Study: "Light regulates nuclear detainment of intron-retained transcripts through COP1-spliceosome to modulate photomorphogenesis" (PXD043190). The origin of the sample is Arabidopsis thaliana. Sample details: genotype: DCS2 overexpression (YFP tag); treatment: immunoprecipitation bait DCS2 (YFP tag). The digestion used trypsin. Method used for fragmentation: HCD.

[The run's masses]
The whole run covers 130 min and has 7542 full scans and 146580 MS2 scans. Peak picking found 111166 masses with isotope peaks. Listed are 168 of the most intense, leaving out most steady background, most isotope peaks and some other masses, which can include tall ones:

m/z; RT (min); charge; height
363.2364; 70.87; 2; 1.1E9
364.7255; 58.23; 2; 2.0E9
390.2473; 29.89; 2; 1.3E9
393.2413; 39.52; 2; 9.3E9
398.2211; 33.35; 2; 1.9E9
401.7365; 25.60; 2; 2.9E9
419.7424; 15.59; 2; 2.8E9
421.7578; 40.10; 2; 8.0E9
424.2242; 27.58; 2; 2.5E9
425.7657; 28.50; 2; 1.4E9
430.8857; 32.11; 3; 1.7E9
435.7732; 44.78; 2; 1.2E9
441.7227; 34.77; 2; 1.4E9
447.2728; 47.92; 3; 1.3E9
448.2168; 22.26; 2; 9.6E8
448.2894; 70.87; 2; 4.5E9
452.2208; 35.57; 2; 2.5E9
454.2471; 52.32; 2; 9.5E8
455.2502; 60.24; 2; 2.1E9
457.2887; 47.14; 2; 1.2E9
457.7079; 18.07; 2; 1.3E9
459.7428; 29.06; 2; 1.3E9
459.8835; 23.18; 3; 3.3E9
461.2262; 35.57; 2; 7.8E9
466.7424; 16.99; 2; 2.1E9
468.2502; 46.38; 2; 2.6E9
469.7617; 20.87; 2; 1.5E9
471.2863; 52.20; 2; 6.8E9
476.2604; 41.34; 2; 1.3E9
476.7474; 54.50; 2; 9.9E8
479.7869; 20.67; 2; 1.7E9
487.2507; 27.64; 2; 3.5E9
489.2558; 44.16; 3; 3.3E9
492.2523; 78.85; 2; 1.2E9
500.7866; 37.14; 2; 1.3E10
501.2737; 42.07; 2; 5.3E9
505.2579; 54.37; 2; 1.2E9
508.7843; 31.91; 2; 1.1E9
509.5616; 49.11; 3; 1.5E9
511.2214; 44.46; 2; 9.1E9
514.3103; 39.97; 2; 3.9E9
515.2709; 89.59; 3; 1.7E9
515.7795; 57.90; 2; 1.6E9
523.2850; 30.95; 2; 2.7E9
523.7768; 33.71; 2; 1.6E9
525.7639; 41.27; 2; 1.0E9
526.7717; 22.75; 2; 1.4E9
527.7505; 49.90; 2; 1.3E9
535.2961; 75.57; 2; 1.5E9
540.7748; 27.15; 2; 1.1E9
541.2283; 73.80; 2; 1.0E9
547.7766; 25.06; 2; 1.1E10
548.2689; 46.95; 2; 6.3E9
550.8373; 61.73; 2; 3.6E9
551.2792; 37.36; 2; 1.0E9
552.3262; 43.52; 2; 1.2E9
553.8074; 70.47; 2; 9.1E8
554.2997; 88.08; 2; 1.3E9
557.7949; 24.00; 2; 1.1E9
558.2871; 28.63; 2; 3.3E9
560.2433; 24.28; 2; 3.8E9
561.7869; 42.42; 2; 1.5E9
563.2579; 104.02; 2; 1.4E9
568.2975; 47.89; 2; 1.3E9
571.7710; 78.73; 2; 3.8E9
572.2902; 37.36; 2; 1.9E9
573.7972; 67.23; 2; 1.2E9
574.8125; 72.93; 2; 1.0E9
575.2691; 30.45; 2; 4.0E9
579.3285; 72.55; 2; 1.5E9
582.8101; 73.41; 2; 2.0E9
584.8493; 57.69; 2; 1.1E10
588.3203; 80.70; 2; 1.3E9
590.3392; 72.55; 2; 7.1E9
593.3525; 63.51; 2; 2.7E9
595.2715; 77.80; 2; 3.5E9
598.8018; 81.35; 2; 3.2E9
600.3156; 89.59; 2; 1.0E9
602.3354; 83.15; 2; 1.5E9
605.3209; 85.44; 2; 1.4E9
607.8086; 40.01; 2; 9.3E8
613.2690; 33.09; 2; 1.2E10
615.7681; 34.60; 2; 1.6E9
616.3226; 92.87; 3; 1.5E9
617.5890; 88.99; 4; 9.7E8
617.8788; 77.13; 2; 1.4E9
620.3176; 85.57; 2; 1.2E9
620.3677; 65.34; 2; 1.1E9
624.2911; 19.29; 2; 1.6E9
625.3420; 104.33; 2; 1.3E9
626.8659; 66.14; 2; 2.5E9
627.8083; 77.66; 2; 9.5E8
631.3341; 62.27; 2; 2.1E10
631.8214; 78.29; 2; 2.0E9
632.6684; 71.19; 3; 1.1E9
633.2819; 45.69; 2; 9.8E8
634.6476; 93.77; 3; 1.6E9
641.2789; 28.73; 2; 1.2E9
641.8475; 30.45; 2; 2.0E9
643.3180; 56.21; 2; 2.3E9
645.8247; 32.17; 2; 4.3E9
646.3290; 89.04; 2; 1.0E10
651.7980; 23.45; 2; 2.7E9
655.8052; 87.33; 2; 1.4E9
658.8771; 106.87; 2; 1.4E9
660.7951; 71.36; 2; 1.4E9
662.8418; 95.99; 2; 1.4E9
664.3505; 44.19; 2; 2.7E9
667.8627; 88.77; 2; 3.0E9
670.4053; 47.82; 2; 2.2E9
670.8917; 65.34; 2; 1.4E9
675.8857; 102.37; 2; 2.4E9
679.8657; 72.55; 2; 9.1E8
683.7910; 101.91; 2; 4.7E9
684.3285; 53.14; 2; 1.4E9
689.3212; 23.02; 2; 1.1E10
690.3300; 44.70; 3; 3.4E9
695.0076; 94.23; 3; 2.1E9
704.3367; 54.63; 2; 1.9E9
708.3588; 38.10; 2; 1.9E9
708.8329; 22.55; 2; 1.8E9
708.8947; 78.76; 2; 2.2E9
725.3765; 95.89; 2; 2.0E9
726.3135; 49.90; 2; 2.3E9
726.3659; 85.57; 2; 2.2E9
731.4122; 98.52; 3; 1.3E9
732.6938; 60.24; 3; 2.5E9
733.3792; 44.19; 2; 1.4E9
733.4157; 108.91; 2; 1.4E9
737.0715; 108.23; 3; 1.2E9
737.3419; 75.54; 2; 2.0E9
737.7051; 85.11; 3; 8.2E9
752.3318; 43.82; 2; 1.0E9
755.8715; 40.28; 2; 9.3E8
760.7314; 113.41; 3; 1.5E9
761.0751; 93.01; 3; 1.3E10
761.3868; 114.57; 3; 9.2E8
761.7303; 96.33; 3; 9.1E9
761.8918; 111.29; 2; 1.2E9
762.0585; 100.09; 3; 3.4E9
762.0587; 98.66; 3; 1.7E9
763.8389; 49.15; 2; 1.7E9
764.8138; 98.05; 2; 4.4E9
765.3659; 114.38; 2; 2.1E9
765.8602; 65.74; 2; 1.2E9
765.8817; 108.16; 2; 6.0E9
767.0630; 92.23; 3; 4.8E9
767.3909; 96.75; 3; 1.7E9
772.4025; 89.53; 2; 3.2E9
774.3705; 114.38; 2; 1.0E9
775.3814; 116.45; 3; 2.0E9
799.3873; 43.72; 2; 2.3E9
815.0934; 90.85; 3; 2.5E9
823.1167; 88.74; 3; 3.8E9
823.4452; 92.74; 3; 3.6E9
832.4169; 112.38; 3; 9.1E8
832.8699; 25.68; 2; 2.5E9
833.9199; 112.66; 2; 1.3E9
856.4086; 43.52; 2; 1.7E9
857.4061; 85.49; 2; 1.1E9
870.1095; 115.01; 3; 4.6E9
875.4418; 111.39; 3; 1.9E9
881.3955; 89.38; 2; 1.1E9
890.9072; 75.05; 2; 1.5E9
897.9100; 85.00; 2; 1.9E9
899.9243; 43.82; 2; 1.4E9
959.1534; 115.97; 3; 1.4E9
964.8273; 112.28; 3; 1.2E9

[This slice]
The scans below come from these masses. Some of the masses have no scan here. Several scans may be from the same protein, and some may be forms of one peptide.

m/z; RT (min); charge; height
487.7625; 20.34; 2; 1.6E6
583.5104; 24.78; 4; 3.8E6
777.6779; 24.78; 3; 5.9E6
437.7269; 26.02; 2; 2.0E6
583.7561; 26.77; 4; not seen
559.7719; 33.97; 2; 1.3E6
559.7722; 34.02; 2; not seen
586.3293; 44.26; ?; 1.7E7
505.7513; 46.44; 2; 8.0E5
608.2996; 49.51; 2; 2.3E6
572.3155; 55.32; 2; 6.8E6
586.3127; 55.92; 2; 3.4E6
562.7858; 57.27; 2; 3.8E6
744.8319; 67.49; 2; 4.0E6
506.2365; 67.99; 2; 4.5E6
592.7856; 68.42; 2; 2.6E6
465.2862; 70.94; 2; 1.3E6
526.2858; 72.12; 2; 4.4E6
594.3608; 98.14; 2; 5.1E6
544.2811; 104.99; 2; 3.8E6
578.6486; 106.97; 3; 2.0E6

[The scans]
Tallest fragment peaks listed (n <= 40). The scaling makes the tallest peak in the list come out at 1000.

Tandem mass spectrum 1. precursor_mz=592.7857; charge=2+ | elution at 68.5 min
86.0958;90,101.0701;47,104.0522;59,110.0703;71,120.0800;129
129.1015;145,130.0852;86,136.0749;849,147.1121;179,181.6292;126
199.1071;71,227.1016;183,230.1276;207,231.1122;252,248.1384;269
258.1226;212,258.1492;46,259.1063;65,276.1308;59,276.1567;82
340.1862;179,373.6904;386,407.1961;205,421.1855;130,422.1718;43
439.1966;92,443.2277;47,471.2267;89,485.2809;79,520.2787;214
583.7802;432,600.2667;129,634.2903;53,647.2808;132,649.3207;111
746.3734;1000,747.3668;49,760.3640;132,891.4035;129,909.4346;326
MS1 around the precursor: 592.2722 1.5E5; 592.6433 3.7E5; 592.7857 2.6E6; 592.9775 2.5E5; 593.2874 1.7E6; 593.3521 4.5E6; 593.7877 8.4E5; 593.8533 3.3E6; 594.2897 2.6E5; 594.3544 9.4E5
Peak labels:
y6	746.3734
imm. Y	136.0749
prec-H2O^2	583.7802
y6^2	373.6904
a2	248.1384
y4	520.2787
b2-H2O	258.1226
y3	407.1961
internal PE	227.1016
y1	147.1121
internal PEI	340.1862
y1-H2O	129.1015
b6-H2O	760.3640
b5-H2O	647.2808
b3-H2O	421.1855
imm. F	120.0800
b7-H2O	891.4035
internal PEIME	600.2667
y5	649.3207
b3	439.1966
imm. L/I	86.0958
internal PEIM	471.2267
y1-NH3	130.0852
y2	276.1567
internal PE-CO	199.1071
b2-NH3	259.1063
imm. M	104.0522
b2	276.1308
a1	101.0701
b3-NH3	422.1718
Putative peptide: QFYPEIMEK (very high, 99%)
From: Selenium-binding protein 2 (SBP2, Q93WN0) (or a close relative)

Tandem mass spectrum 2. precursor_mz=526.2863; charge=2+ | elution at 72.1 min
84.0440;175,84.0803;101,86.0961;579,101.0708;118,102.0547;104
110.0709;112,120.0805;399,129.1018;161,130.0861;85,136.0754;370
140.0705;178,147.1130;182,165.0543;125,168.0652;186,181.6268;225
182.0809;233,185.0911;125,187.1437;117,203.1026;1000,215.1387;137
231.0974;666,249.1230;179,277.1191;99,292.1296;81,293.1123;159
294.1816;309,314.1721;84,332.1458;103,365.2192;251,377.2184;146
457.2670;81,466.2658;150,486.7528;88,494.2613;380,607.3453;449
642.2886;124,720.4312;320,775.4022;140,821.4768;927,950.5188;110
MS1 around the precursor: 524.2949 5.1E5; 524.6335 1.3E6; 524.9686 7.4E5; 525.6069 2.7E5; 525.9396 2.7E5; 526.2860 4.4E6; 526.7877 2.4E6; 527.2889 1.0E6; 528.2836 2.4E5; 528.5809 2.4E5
Peak labels:
a2	203.1026
y7	821.4768
b2	231.0974
imm. L/I	86.0961
y5	607.3453
imm. F	120.0805
y4	494.2613
y6	720.4312
y2	294.1816
y3	365.2192
y1	147.1130
imm. E-H2O	84.0440
y1-H2O	129.1018
internal TL	215.1387
internal TL-CO	187.1437
y8	950.5188
imm. E	102.0547
b3	332.1458
imm. K-NH3	84.0803
y1-NH3	130.0861
internal IEA	314.1721
internal ETLI	457.2670
Putative peptide: TETLIEAFK (very high, 99%)
From: UBP1-associated protein 2A (UBA2A, Q9LES2)

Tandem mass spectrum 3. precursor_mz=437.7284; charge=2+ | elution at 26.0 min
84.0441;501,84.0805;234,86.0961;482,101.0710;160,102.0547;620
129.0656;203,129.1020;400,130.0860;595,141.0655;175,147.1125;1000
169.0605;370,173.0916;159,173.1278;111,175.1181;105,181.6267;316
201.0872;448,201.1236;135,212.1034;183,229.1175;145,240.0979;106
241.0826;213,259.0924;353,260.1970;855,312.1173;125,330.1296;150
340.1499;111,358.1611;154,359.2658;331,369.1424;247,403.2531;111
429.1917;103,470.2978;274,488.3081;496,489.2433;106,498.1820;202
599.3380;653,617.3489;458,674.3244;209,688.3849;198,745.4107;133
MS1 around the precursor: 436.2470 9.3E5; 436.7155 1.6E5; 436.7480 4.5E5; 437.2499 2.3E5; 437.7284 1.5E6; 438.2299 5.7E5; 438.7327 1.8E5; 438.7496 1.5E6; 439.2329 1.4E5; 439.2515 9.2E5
Peak labels:
y1	147.1125
y2	260.1970
y5-H2O	599.3380
a1	102.0547
y1-NH3	130.0860
imm. E-H2O	84.0441
y4	488.3081
imm. L/I	86.0961
y5	617.3489
internal AE	201.0872
y1-H2O	129.1020
b2-H2O	169.0605
internal EE	259.0924
y3	359.2658
y4-H2O	470.2978
b4-H2O	369.1424
imm. K-NH3	84.0805
internal EE-H2O	241.0826
internal GA	129.0656
b5-H2O	498.1820
y6	688.3849
internal GA-CO	101.0710
internal AE-CO	173.0916
internal EEV	358.1611
internal AEE	330.1296
internal EV	229.1175
internal EV-CO	201.1236
y7	745.4107
internal AEE-H2O	312.1173
internal EEV-H2O	340.1499
b3-H2O	240.0979
Putative peptide: EGAEEVLK (very high, 99%)
From: Cytochrome P450 71B5 (CYP71B5, O65784) (or a close relative)

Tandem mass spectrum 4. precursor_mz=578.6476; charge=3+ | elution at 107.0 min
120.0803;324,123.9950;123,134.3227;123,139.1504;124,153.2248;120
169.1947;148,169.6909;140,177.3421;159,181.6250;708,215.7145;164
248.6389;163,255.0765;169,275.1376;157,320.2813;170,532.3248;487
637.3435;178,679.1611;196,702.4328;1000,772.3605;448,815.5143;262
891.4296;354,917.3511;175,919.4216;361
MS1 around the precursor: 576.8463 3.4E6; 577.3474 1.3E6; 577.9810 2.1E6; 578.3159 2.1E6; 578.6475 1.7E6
Peak labels:
y6	702.4328
y4	532.3248
b7	772.3605
b8	919.4216
a8	891.4296
imm. F	120.0803
y7	815.5143
Putative peptide: SREEVGNFLGLPIFR (high, 90%)
From: Phosphoinositide phosphatase SAC8 (SAC8, Q96328)

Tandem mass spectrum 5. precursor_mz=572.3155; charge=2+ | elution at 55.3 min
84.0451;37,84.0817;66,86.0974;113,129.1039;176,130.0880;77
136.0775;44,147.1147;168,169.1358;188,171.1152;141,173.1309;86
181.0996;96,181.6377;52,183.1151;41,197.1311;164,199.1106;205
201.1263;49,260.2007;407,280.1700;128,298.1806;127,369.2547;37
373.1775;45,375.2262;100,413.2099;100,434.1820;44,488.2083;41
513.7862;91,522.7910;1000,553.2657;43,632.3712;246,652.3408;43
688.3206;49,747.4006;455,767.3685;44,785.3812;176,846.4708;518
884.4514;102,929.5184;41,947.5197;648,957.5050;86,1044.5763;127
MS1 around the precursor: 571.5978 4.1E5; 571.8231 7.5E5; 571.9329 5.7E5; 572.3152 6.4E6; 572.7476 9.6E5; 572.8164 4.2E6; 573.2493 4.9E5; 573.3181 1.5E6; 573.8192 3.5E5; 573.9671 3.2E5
Peak labels:
y10^2	522.7910
y9	947.5197
y8	846.4708
y7	747.4006
y2	260.2007
y6	632.3712
internal PT	199.1106
a2	169.1358
y1-H2O	129.1039
y1	147.1147
b2	197.1311
internal PT-CO	171.1152
b3-H2O	280.1700
b3	298.1806
y10	1044.5763
imm. L/I	86.0974
b9	884.4514
internal PTVD	413.2099
y3	375.2262
internal PT-H2O	181.0996
y10-H2O^2	513.7862
internal TV-CO	173.1309
y1-NH3	130.0880
imm. K-NH3	84.0817
internal TV	201.1263
internal TVDG	373.1775
b7-H2O	652.3408
internal TV-H2O	183.1151
Putative peptide: VPTVDGTVDLK (very high, 99%)
From: Chaperone protein dnaJ A6, chloroplastic (DJA6, Q9SJZ7)

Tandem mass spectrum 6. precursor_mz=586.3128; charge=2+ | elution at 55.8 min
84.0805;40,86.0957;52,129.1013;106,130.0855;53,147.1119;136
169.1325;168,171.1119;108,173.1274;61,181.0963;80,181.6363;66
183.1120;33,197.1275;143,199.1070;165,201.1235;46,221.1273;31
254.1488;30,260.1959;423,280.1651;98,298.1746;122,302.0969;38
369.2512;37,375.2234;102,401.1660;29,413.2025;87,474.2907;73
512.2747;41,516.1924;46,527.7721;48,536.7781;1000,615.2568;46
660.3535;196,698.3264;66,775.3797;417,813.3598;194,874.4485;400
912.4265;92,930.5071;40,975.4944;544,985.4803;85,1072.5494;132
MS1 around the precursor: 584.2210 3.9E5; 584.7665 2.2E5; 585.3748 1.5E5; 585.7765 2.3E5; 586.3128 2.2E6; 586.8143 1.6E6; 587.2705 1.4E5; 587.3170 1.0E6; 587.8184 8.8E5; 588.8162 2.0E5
Peak labels:
y10^2	536.7781
y9	975.4944
y2	260.1959
y7	775.3797
y8	874.4485
y6	660.3535
a2	169.1325
internal PT	199.1070
b2	197.1275
y1	147.1119
y10	1072.5494
b3	298.1746
internal PT-CO	171.1119
y1-H2O	129.1013
y3	375.2234
b3-H2O	280.1651
b9	912.4265
internal PTVD	413.2025
internal PT-H2O	181.0963
y4	474.2907
b7	698.3264
internal TV-CO	173.1274
y1-NH3	130.0855
imm. L/I	86.0957
y10-H2O^2	527.7721
internal TV	201.1235
b5	512.2747
imm. K-NH3	84.0805
internal DGE	302.0969
internal TV-H2O	183.1120
internal VDGE	401.1660
Putative peptide: VPTVDGEVDLK (very high, 99%)
From: a variant or close relative of Chaperone protein dnaJ A6, chloroplastic (DJA6, Q9SJZ7)

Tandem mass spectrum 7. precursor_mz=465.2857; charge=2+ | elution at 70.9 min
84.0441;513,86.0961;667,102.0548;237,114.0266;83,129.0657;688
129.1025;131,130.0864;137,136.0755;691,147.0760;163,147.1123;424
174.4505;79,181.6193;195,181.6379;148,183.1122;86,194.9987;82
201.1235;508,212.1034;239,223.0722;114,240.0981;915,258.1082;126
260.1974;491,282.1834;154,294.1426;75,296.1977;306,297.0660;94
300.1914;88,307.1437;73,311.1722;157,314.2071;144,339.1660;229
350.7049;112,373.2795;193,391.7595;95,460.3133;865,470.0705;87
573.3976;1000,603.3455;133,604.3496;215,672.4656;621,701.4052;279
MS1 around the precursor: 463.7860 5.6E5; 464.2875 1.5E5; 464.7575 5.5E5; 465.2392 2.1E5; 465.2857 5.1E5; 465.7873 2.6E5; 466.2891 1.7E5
Peak labels:
y5	573.3976
b2-H2O	240.0981
y4	460.3133
imm. L/I	86.0961
y6	672.4656
imm. E-H2O	84.0441
internal LS	201.1235
y2	260.1974
y1	147.1123
internal LSL-H2O	296.1977
a1	102.0548
b3-H2O	339.1660
y3	373.2795
internal VLS-H2O	282.1834
internal LSL	314.2071
y1-NH3	130.0864
y1-H2O	129.1025
b2	258.1082
y7-H2O^2	391.7595
internal VLS	300.1914
internal LS-H2O	183.1122
Putative peptide: EQVLSLLK (very high, 99%)
From: UBP1-associated protein 2A (UBA2A, Q9LES2)

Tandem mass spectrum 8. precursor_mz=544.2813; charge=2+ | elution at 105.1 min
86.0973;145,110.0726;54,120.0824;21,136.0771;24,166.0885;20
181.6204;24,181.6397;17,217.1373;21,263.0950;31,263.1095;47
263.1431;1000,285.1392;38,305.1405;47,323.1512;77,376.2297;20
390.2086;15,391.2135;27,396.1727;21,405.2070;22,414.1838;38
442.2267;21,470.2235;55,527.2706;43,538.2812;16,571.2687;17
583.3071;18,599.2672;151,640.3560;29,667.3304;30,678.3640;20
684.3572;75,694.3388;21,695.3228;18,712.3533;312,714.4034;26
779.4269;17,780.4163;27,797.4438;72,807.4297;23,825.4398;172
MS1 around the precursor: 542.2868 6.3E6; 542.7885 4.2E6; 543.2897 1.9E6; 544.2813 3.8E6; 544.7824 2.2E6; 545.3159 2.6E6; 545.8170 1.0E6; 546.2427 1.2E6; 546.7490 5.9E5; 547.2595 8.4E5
Peak labels:
y2	263.1431
b6	712.3533
b7	825.4398
b5	599.2672
imm. L/I	86.0973
b3	323.1512
a6	684.3572
a7	797.4438
b4	470.2235
imm. H	110.0726
b3-H2O	305.1405
internal HFEL	527.2706
internal HF	285.1392
internal HFE	414.1838
b7-H2O	807.4297
internal HFE-H2O	396.1727
a4	442.2267
b6-H2O	694.3388
imm. F	120.0824
y1	166.0885
y3	376.2297
b6-NH3	695.3228
a5	571.2687
internal FEL	390.2086
Putative peptide: GQHFELLPF (very high, 99%)
From: Cytochrome P450 71B5 (CYP71B5, O65784) (or a close relative)

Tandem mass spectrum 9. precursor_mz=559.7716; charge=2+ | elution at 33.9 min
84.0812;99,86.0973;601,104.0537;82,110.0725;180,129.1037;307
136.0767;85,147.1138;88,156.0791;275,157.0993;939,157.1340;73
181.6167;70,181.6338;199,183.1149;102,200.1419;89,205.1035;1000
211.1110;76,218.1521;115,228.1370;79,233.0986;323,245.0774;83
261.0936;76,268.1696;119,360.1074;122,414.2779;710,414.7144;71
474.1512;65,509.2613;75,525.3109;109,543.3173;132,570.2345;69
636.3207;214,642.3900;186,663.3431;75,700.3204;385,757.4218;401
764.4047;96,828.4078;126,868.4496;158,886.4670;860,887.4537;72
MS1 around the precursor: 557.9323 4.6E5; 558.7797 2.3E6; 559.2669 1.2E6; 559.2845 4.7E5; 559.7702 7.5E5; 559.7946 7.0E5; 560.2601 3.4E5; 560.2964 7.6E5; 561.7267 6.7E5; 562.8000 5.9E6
Peak labels:
a2	205.1035
y8	886.4670
y4	414.2779
y7	757.4218
b2	233.0986
y1-H2O	129.1037
y6	642.3900
y8-H2O	868.4496
y5	543.3173
internal PVA	268.1696
y2	218.1521
y5-H2O	525.3109
imm. K-NH3	84.0812
y2-H2O	200.1419
y1	147.1138
imm. M	104.0537
internal ME	261.0936
y9^2	509.2613
Putative peptide: TMEDVEPVAK (very high, 99%)
From: Putative fucosyltransferase-like protein (FUT12, Q9FX97)

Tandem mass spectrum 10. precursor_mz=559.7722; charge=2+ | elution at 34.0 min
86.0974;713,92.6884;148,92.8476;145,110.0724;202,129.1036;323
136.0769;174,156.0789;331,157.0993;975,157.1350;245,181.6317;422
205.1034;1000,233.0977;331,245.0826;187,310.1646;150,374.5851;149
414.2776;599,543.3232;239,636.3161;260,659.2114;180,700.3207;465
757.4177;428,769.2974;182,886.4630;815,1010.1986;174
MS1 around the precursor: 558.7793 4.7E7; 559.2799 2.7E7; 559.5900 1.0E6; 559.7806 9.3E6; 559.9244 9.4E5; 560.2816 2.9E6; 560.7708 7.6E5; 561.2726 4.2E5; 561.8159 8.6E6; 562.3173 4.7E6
Same precursor as scan 9 and at about the same time. Recurring here: that scan's b2, y4, y5, y7 and y8.
Peak labels:
a2	205.1034
y8	886.4630
y4	414.2776
y7	757.4177
b2	233.0977
y1-H2O	129.1036
y5	543.3232
Putative peptide: TMEDVEPVAK (high, 90%)
From: Putative fucosyltransferase-like protein (FUT12, Q9FX97)

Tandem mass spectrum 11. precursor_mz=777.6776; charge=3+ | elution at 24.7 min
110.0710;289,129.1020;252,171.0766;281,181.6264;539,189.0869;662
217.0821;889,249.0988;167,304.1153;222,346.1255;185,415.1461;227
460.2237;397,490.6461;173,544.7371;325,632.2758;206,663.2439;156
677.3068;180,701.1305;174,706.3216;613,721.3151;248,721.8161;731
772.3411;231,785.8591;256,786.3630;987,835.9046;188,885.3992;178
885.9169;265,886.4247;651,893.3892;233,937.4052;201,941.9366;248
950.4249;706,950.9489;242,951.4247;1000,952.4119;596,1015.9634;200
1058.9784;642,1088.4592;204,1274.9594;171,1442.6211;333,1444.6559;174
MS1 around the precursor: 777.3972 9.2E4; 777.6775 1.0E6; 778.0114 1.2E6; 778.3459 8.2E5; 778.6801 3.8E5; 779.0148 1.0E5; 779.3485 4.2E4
Peak labels:
b2	217.0821
a2	189.0869
y5	460.2237
imm. H	110.0710
y15^2	721.3151
y10	893.3892
b4-H2O	415.1461
b3	304.1153
y7	632.2758
internal ESE	346.1255
b6	663.2439
Putative peptide: SESEETVKPEQHGGGFGDNGGGR (high, 90%)
From: Glycine-rich protein 3 short isoform (GRP3S, Q9ZSJ6)

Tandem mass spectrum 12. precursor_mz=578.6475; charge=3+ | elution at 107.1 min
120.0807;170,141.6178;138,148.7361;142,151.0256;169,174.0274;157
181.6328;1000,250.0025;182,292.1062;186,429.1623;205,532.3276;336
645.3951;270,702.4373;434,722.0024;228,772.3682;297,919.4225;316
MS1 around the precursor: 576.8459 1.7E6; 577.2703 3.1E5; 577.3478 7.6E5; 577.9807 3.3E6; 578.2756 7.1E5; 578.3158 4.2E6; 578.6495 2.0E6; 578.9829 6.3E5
Same precursor as scan 4 and at about the same time. Recurring here: scan 4's b7, b8, y4 and y6.
Peak labels:
y6	702.4373
y4	532.3276
b8	919.4225
b7	772.3682
imm. F	120.0807
Putative peptide: SREEVGNFLGLPIFR (high, 90%)
From: Phosphoinositide phosphatase SAC8 (SAC8, Q96328)

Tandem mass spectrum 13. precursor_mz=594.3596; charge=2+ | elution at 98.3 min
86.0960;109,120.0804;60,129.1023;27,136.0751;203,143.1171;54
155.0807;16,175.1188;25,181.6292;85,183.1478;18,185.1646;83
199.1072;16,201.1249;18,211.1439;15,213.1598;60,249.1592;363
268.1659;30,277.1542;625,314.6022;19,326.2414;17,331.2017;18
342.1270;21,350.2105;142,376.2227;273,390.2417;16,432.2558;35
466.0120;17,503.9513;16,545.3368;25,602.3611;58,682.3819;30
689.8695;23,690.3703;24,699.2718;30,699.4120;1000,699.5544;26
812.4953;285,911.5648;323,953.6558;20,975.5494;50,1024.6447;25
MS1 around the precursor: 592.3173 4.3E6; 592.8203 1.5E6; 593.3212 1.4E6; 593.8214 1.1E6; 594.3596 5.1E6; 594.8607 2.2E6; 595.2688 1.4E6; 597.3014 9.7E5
Peak labels:
y7	699.4120
b2	277.1542
a2	249.1592
y9	911.5648
y8	812.4953
b3	376.2227
imm. Y	136.0751
y7^2	350.2105
imm. L/I	86.0960
internal LV-CO	185.1646
internal LV	213.1598
y6	602.3611
y4	432.2558
internal LPG	268.1659
y7-NH3	682.3819
y10	1024.6447
y5	545.3368
y1	175.1188
internal IS	201.1249
internal LP-CO	183.1478
internal LVL	326.2414
internal PG	155.0807
internal LP	211.1439
Putative peptide: YLVLPGLISGR (very high, 99%)
From: Selenium-binding protein 2 (SBP2, Q93WN0)

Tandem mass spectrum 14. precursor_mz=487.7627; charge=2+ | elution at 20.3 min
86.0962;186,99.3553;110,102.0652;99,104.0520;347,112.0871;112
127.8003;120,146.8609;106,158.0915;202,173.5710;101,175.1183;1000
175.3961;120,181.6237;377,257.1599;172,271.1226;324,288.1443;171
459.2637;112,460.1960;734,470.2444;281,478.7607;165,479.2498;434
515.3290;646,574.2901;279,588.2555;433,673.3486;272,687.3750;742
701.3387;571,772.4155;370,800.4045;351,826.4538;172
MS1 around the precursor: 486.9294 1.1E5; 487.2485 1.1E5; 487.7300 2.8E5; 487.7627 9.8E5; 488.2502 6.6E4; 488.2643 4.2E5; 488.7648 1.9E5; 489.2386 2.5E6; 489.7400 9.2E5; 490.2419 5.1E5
Peak labels:
y1	175.1183
y6	687.3750
b4	460.1960
y4	515.3290
b6	701.3387
prec-NH3^2	479.2498
b5	588.2555
a7	772.4155
b7	800.4045
imm. M	104.0520
b2-NH3	271.1226
y1-NH3	158.0915
imm. L/I	86.0962
y2-NH3	257.1599
y7-NH3	826.4538
b2	288.1443
prec-H2O^2	478.7607
imm. R-NH3	112.0871
Putative peptide: MRGDQLVR (very high, 98%)
From: Chaperone protein dnaJ A6, chloroplastic (DJA6, Q9SJZ7)

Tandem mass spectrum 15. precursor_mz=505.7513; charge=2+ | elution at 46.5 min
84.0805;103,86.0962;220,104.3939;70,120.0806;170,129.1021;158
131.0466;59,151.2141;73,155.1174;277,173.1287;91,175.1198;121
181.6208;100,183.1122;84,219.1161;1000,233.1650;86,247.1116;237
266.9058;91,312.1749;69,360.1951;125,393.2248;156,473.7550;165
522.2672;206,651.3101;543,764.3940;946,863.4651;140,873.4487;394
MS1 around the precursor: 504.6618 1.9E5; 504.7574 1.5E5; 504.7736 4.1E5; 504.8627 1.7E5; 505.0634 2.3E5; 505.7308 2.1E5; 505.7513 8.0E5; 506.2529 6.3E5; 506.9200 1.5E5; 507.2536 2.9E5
Peak labels:
a2	219.1161
y6	764.3940
y5	651.3101
b2	247.1116
imm. L/I	86.0962
y4	522.2672
imm. F	120.0806
prec-CH4SO^2	473.7550
y3	393.2248
y7	863.4651
b3	360.1951
y1	175.1198
b2-CH4SO	183.1122
Putative peptide: M[Oxidation]VIEEAFR (very high, 99%)
From: Cytochrome P450 71B5 (CYP71B5, O65784)

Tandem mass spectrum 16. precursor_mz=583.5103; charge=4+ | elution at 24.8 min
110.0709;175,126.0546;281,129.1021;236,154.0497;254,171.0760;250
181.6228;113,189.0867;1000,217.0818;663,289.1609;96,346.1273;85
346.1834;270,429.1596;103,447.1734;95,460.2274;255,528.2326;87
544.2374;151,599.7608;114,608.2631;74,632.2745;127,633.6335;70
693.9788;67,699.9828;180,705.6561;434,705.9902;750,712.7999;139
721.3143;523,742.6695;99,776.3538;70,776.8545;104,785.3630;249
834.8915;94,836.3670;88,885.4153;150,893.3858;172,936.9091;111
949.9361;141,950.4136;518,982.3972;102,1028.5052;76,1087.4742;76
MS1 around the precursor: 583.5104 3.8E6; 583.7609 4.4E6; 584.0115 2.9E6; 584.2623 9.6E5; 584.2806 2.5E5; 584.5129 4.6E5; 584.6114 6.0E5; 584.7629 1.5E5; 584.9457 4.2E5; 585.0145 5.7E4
Same neutral mass as scan 11, in a different charge state and at about the same time. Shared peaks include scan 11's b2, y5, y7, y10 and y15^2.
Peak labels:
a2	189.0867
y21^3 M+1	705.9902
b2	217.0818
y15^2	721.3143
y11	950.4136
y21^3	705.6561
y4	346.1834
y5	460.2274
y16^2	785.3630
imm. H	110.0709
y10	893.3858
y12^2	544.2374
y18^2	885.4153
y19^2	949.9361
y15-NH3^2	712.7999
y7	632.2745
y13-NH3^2	599.7608
b15^2	776.8545
y3	289.1609
internal SEET	447.1734
y17^2	834.8915
y9	836.3670
internal ESE	346.1273
y12	1087.4742
y13^2	608.2631
y16-H2O^2	776.3538
y19^3	633.6335
Putative peptide: SESEETVKPEQHGGGFGDNGGGR (very high, 99%)
From: Glycine-rich protein 3 short isoform (GRP3S, Q9ZSJ6)

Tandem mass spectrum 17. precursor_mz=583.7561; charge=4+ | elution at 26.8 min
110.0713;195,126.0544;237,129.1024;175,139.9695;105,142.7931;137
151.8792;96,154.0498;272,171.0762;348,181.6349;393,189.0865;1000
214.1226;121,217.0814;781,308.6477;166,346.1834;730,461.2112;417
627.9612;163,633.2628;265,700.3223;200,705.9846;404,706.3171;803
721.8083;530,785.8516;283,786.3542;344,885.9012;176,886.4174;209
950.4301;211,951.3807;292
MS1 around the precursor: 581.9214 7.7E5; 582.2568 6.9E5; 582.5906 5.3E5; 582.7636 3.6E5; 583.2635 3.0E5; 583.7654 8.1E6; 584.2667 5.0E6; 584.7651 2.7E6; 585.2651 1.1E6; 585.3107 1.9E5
Relative to scan 16, this peptide measures about 0.98 Da heavier. The peaks in common include scan 16's b2 and y4. Shifted by that mass, divided by the ion's charge: that scan's y5 to 461.2112, y7 to 633.2628, y11 to 951.3807, y15^2 to 721.8083, y16^2 to 785.8516.
Peak labels:
a2	189.0865
y21^3 M+1	706.3171
b2	217.0814
y4	346.1834
y15^2	721.8083
y5	461.2112
y21^3	705.9846
y16^2 M+1	786.3542
y11	951.3807
y16^2	785.8516
y7	633.2628
y19^2	950.4301
imm. H	110.0713
y18^2	885.9012
Putative peptide: SESEETVKPEQHGGGFGDN[Deamidated]GGGR (high, 90%)
From: Glycine-rich protein 3 short isoform (GRP3S, Q9ZSJ6)

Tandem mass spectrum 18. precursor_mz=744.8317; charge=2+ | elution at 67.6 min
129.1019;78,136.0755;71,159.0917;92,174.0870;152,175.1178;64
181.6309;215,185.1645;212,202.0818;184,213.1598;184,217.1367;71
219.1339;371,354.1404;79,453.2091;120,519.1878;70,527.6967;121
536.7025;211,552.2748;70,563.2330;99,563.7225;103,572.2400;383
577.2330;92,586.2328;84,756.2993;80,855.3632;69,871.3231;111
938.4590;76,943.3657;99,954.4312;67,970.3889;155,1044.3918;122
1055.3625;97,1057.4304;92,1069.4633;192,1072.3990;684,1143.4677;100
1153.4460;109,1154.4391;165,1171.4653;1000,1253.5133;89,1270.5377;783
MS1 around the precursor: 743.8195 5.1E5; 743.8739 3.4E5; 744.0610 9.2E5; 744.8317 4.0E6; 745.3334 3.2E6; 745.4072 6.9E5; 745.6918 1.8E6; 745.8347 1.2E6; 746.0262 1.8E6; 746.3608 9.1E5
Peak labels:
b10	1171.4653
b11	1270.5377
b9	1072.3990
y2	219.1339
internal VI-CO	185.1645
b9^2	536.7025
internal VI	213.1598
b2	202.0818
b10-NH3	1154.4391
a2	174.0870
b9-H2O^2	527.6967
internal SHEV	453.2091
b10-H2O	1153.4460
a10	1143.4677
b8	943.3657
b9-NH3	1055.3625
imm. W	159.0917
b10-H2O^2	577.2330
b11-NH3	1253.5133
b10^2	586.2328
internal SHE	354.1404
Putative peptide: NSDDTWSHEVVIS (moderate, 80%)
From: Selenium-binding protein 2 (SBP2, Q93WN0), if the peptide is right

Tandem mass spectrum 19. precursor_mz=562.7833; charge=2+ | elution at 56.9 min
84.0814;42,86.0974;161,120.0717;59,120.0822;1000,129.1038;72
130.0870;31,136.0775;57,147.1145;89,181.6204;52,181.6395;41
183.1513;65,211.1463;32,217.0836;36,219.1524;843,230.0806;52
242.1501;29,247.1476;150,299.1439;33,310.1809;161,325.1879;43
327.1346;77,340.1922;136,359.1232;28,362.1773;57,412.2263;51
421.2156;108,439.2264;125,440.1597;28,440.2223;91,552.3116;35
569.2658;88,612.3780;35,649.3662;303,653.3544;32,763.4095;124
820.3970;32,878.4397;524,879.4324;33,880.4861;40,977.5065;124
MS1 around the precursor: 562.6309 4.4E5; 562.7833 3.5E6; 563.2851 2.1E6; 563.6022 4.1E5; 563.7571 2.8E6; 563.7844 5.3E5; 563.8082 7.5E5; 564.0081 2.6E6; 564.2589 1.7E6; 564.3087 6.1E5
Peak labels:
imm. F	120.0822
a2	219.1524
y7	878.4397
y5	649.3662
imm. L/I	86.0974
y2	310.1809
b2	247.1476
internal PIE	340.1922
y3	439.2264
y8	977.5065
y6	763.4095
y3-H2O	421.2156
internal DNPI	440.2223
y1	147.1145
internal DNP	327.1346
y1-H2O	129.1038
internal PI-CO	183.1513
imm. Y	136.0775
b3	362.1773
internal DN	230.0806
y5^2	325.1879
imm. K-NH3	84.0814
y4	552.3116
internal PI	211.1463
y1-NH3	130.0870
Putative peptide: FVDNPIEYK (very high, 99%)
From: Cytochrome P450 71B5 (CYP71B5, O65784)

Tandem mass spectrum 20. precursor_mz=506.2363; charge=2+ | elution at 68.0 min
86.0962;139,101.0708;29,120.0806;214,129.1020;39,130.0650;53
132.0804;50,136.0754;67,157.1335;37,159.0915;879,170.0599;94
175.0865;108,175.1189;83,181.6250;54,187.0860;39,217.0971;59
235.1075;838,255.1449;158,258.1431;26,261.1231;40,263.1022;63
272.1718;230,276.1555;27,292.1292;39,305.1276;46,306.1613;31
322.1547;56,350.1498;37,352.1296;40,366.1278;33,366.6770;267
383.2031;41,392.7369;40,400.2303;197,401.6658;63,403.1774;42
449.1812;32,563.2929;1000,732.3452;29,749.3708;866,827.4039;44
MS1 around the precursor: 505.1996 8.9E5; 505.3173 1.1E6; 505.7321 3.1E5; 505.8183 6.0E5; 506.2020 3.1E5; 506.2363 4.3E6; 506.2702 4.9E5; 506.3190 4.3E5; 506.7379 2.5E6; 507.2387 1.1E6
Peak labels:
y4	563.2929
imm. W	159.0915
y5	749.3708
a2	235.1075
y5-NH3^2	366.6770
y2	272.1718
imm. F	120.0806
y3	400.2303
y2-NH3	255.1449
y1	175.1189
imm. Y	136.0754
b2	263.1022
internal WY-CO	322.1547
y3-NH3	383.2031
internal YQ	292.1292
internal WY	350.1498
b3	449.1812
imm. Q	101.0708
y5-NH3	732.3452
Putative peptide: DFWYQPR (very high, 99%)
From: Selenium-binding protein 2 (SBP2, Q93WN0) (or a close relative)

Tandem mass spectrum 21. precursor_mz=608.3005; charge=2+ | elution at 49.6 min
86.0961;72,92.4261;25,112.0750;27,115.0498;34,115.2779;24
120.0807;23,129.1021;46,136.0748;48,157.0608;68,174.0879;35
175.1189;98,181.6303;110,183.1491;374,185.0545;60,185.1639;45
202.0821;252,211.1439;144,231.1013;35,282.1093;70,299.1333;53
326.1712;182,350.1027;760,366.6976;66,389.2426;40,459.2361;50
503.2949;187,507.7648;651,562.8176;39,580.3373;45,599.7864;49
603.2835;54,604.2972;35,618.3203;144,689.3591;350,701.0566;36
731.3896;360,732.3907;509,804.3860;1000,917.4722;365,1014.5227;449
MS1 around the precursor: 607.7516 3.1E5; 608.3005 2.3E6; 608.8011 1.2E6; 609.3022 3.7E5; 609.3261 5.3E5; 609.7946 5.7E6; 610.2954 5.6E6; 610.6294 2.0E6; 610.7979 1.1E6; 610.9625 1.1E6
Peak labels:
y7	804.3860
y9^2	507.7648
y9	1014.5227
internal PL-CO	183.1491
y8	917.4722
y6	689.3591
b2	202.0821
y4	503.2949
internal PLD	326.1712
y5	618.3203
internal PL	211.1439
y1	175.1189
imm. L/I	86.0961
b3-NH3	282.1093
b2-NH3	185.0545
b3	299.1333
y8^2	459.2361
prec-NH3^2	599.7864
a2	174.0879
Putative peptide: SNPLDADNLTR (very high, 99%)
From: Mitochondrial import receptor subunit TOM20-3 (TOM20-3, P82874)

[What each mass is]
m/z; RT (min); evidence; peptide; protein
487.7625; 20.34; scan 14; MRGDQLVR; DJA6
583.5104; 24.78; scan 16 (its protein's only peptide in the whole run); SESEETVKPEQHGGGFGDNGGGR; GRP3S (rests on one peptide)
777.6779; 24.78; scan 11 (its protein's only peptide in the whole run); SESEETVKPEQHGGGFGDNGGGR; GRP3S (rests on one peptide)
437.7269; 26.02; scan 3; EGAEEVLK; CYP71B5 (or a close relative)
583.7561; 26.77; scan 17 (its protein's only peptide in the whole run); SESEETVKPEQHGGGFGDN[Deamidated]GGGR; GRP3S (rests on one peptide)
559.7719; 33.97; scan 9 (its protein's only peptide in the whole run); TMEDVEPVAK; FUT12 (rests on one peptide)
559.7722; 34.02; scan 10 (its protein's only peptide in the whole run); TMEDVEPVAK; FUT12 (rests on one peptide)
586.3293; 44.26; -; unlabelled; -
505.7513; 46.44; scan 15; M[Oxidation]VIEEAFR; CYP71B5
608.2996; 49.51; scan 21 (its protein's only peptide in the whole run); SNPLDADNLTR; TOM20-3 (rests on one peptide)
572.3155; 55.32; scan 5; VPTVDGTVDLK; DJA6
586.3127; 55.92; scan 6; VPTVDGEVDLK; a variant or close relative of DJA6
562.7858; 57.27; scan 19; FVDNPIEYK; CYP71B5
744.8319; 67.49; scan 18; NSDDTWSHEVVIS (uncertain); SBP2, if the peptide is right
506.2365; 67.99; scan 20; DFWYQPR; SBP2 (or a close relative)
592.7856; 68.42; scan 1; QFYPEIMEK; SBP2 (or a close relative)
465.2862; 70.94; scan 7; EQVLSLLK; UBA2A
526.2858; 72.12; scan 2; TETLIEAFK; UBA2A
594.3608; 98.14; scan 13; YLVLPGLISGR; SBP2
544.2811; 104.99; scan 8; GQHFELLPF; CYP71B5 (or a close relative)
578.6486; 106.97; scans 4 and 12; SREEVGNFLGLPIFR; SAC8

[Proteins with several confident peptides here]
- Scans 1, 13 and 20: 3 peptides of Selenium-binding protein 2 (SBP2, Q93WN0). These scans cover residues 107-117, 203-209 and 427-435 of its 487 residues. 2 of the peptides could also come from a close relative. Scan 18 may belong here too.
- Scans 2 and 7: 2 peptides of UBP1-associated protein 2A (UBA2A, Q9LES2). These scans cover residues 109-116 and 153-161 of its 478 residues.
- Scans 3, 8, 15 and 19: 4 peptides of Cytochrome P450 71B5 (CYP71B5, O65784). These scans cover residues 79-86, 353-360 and 415-432 of its 498 residues. 2 of the peptides could also come from a close relative.
- Scans 5, 6 and 14: 3 peptides of Chaperone protein dnaJ A6, chloroplastic (DJA6, Q9SJZ7) or of its close relatives.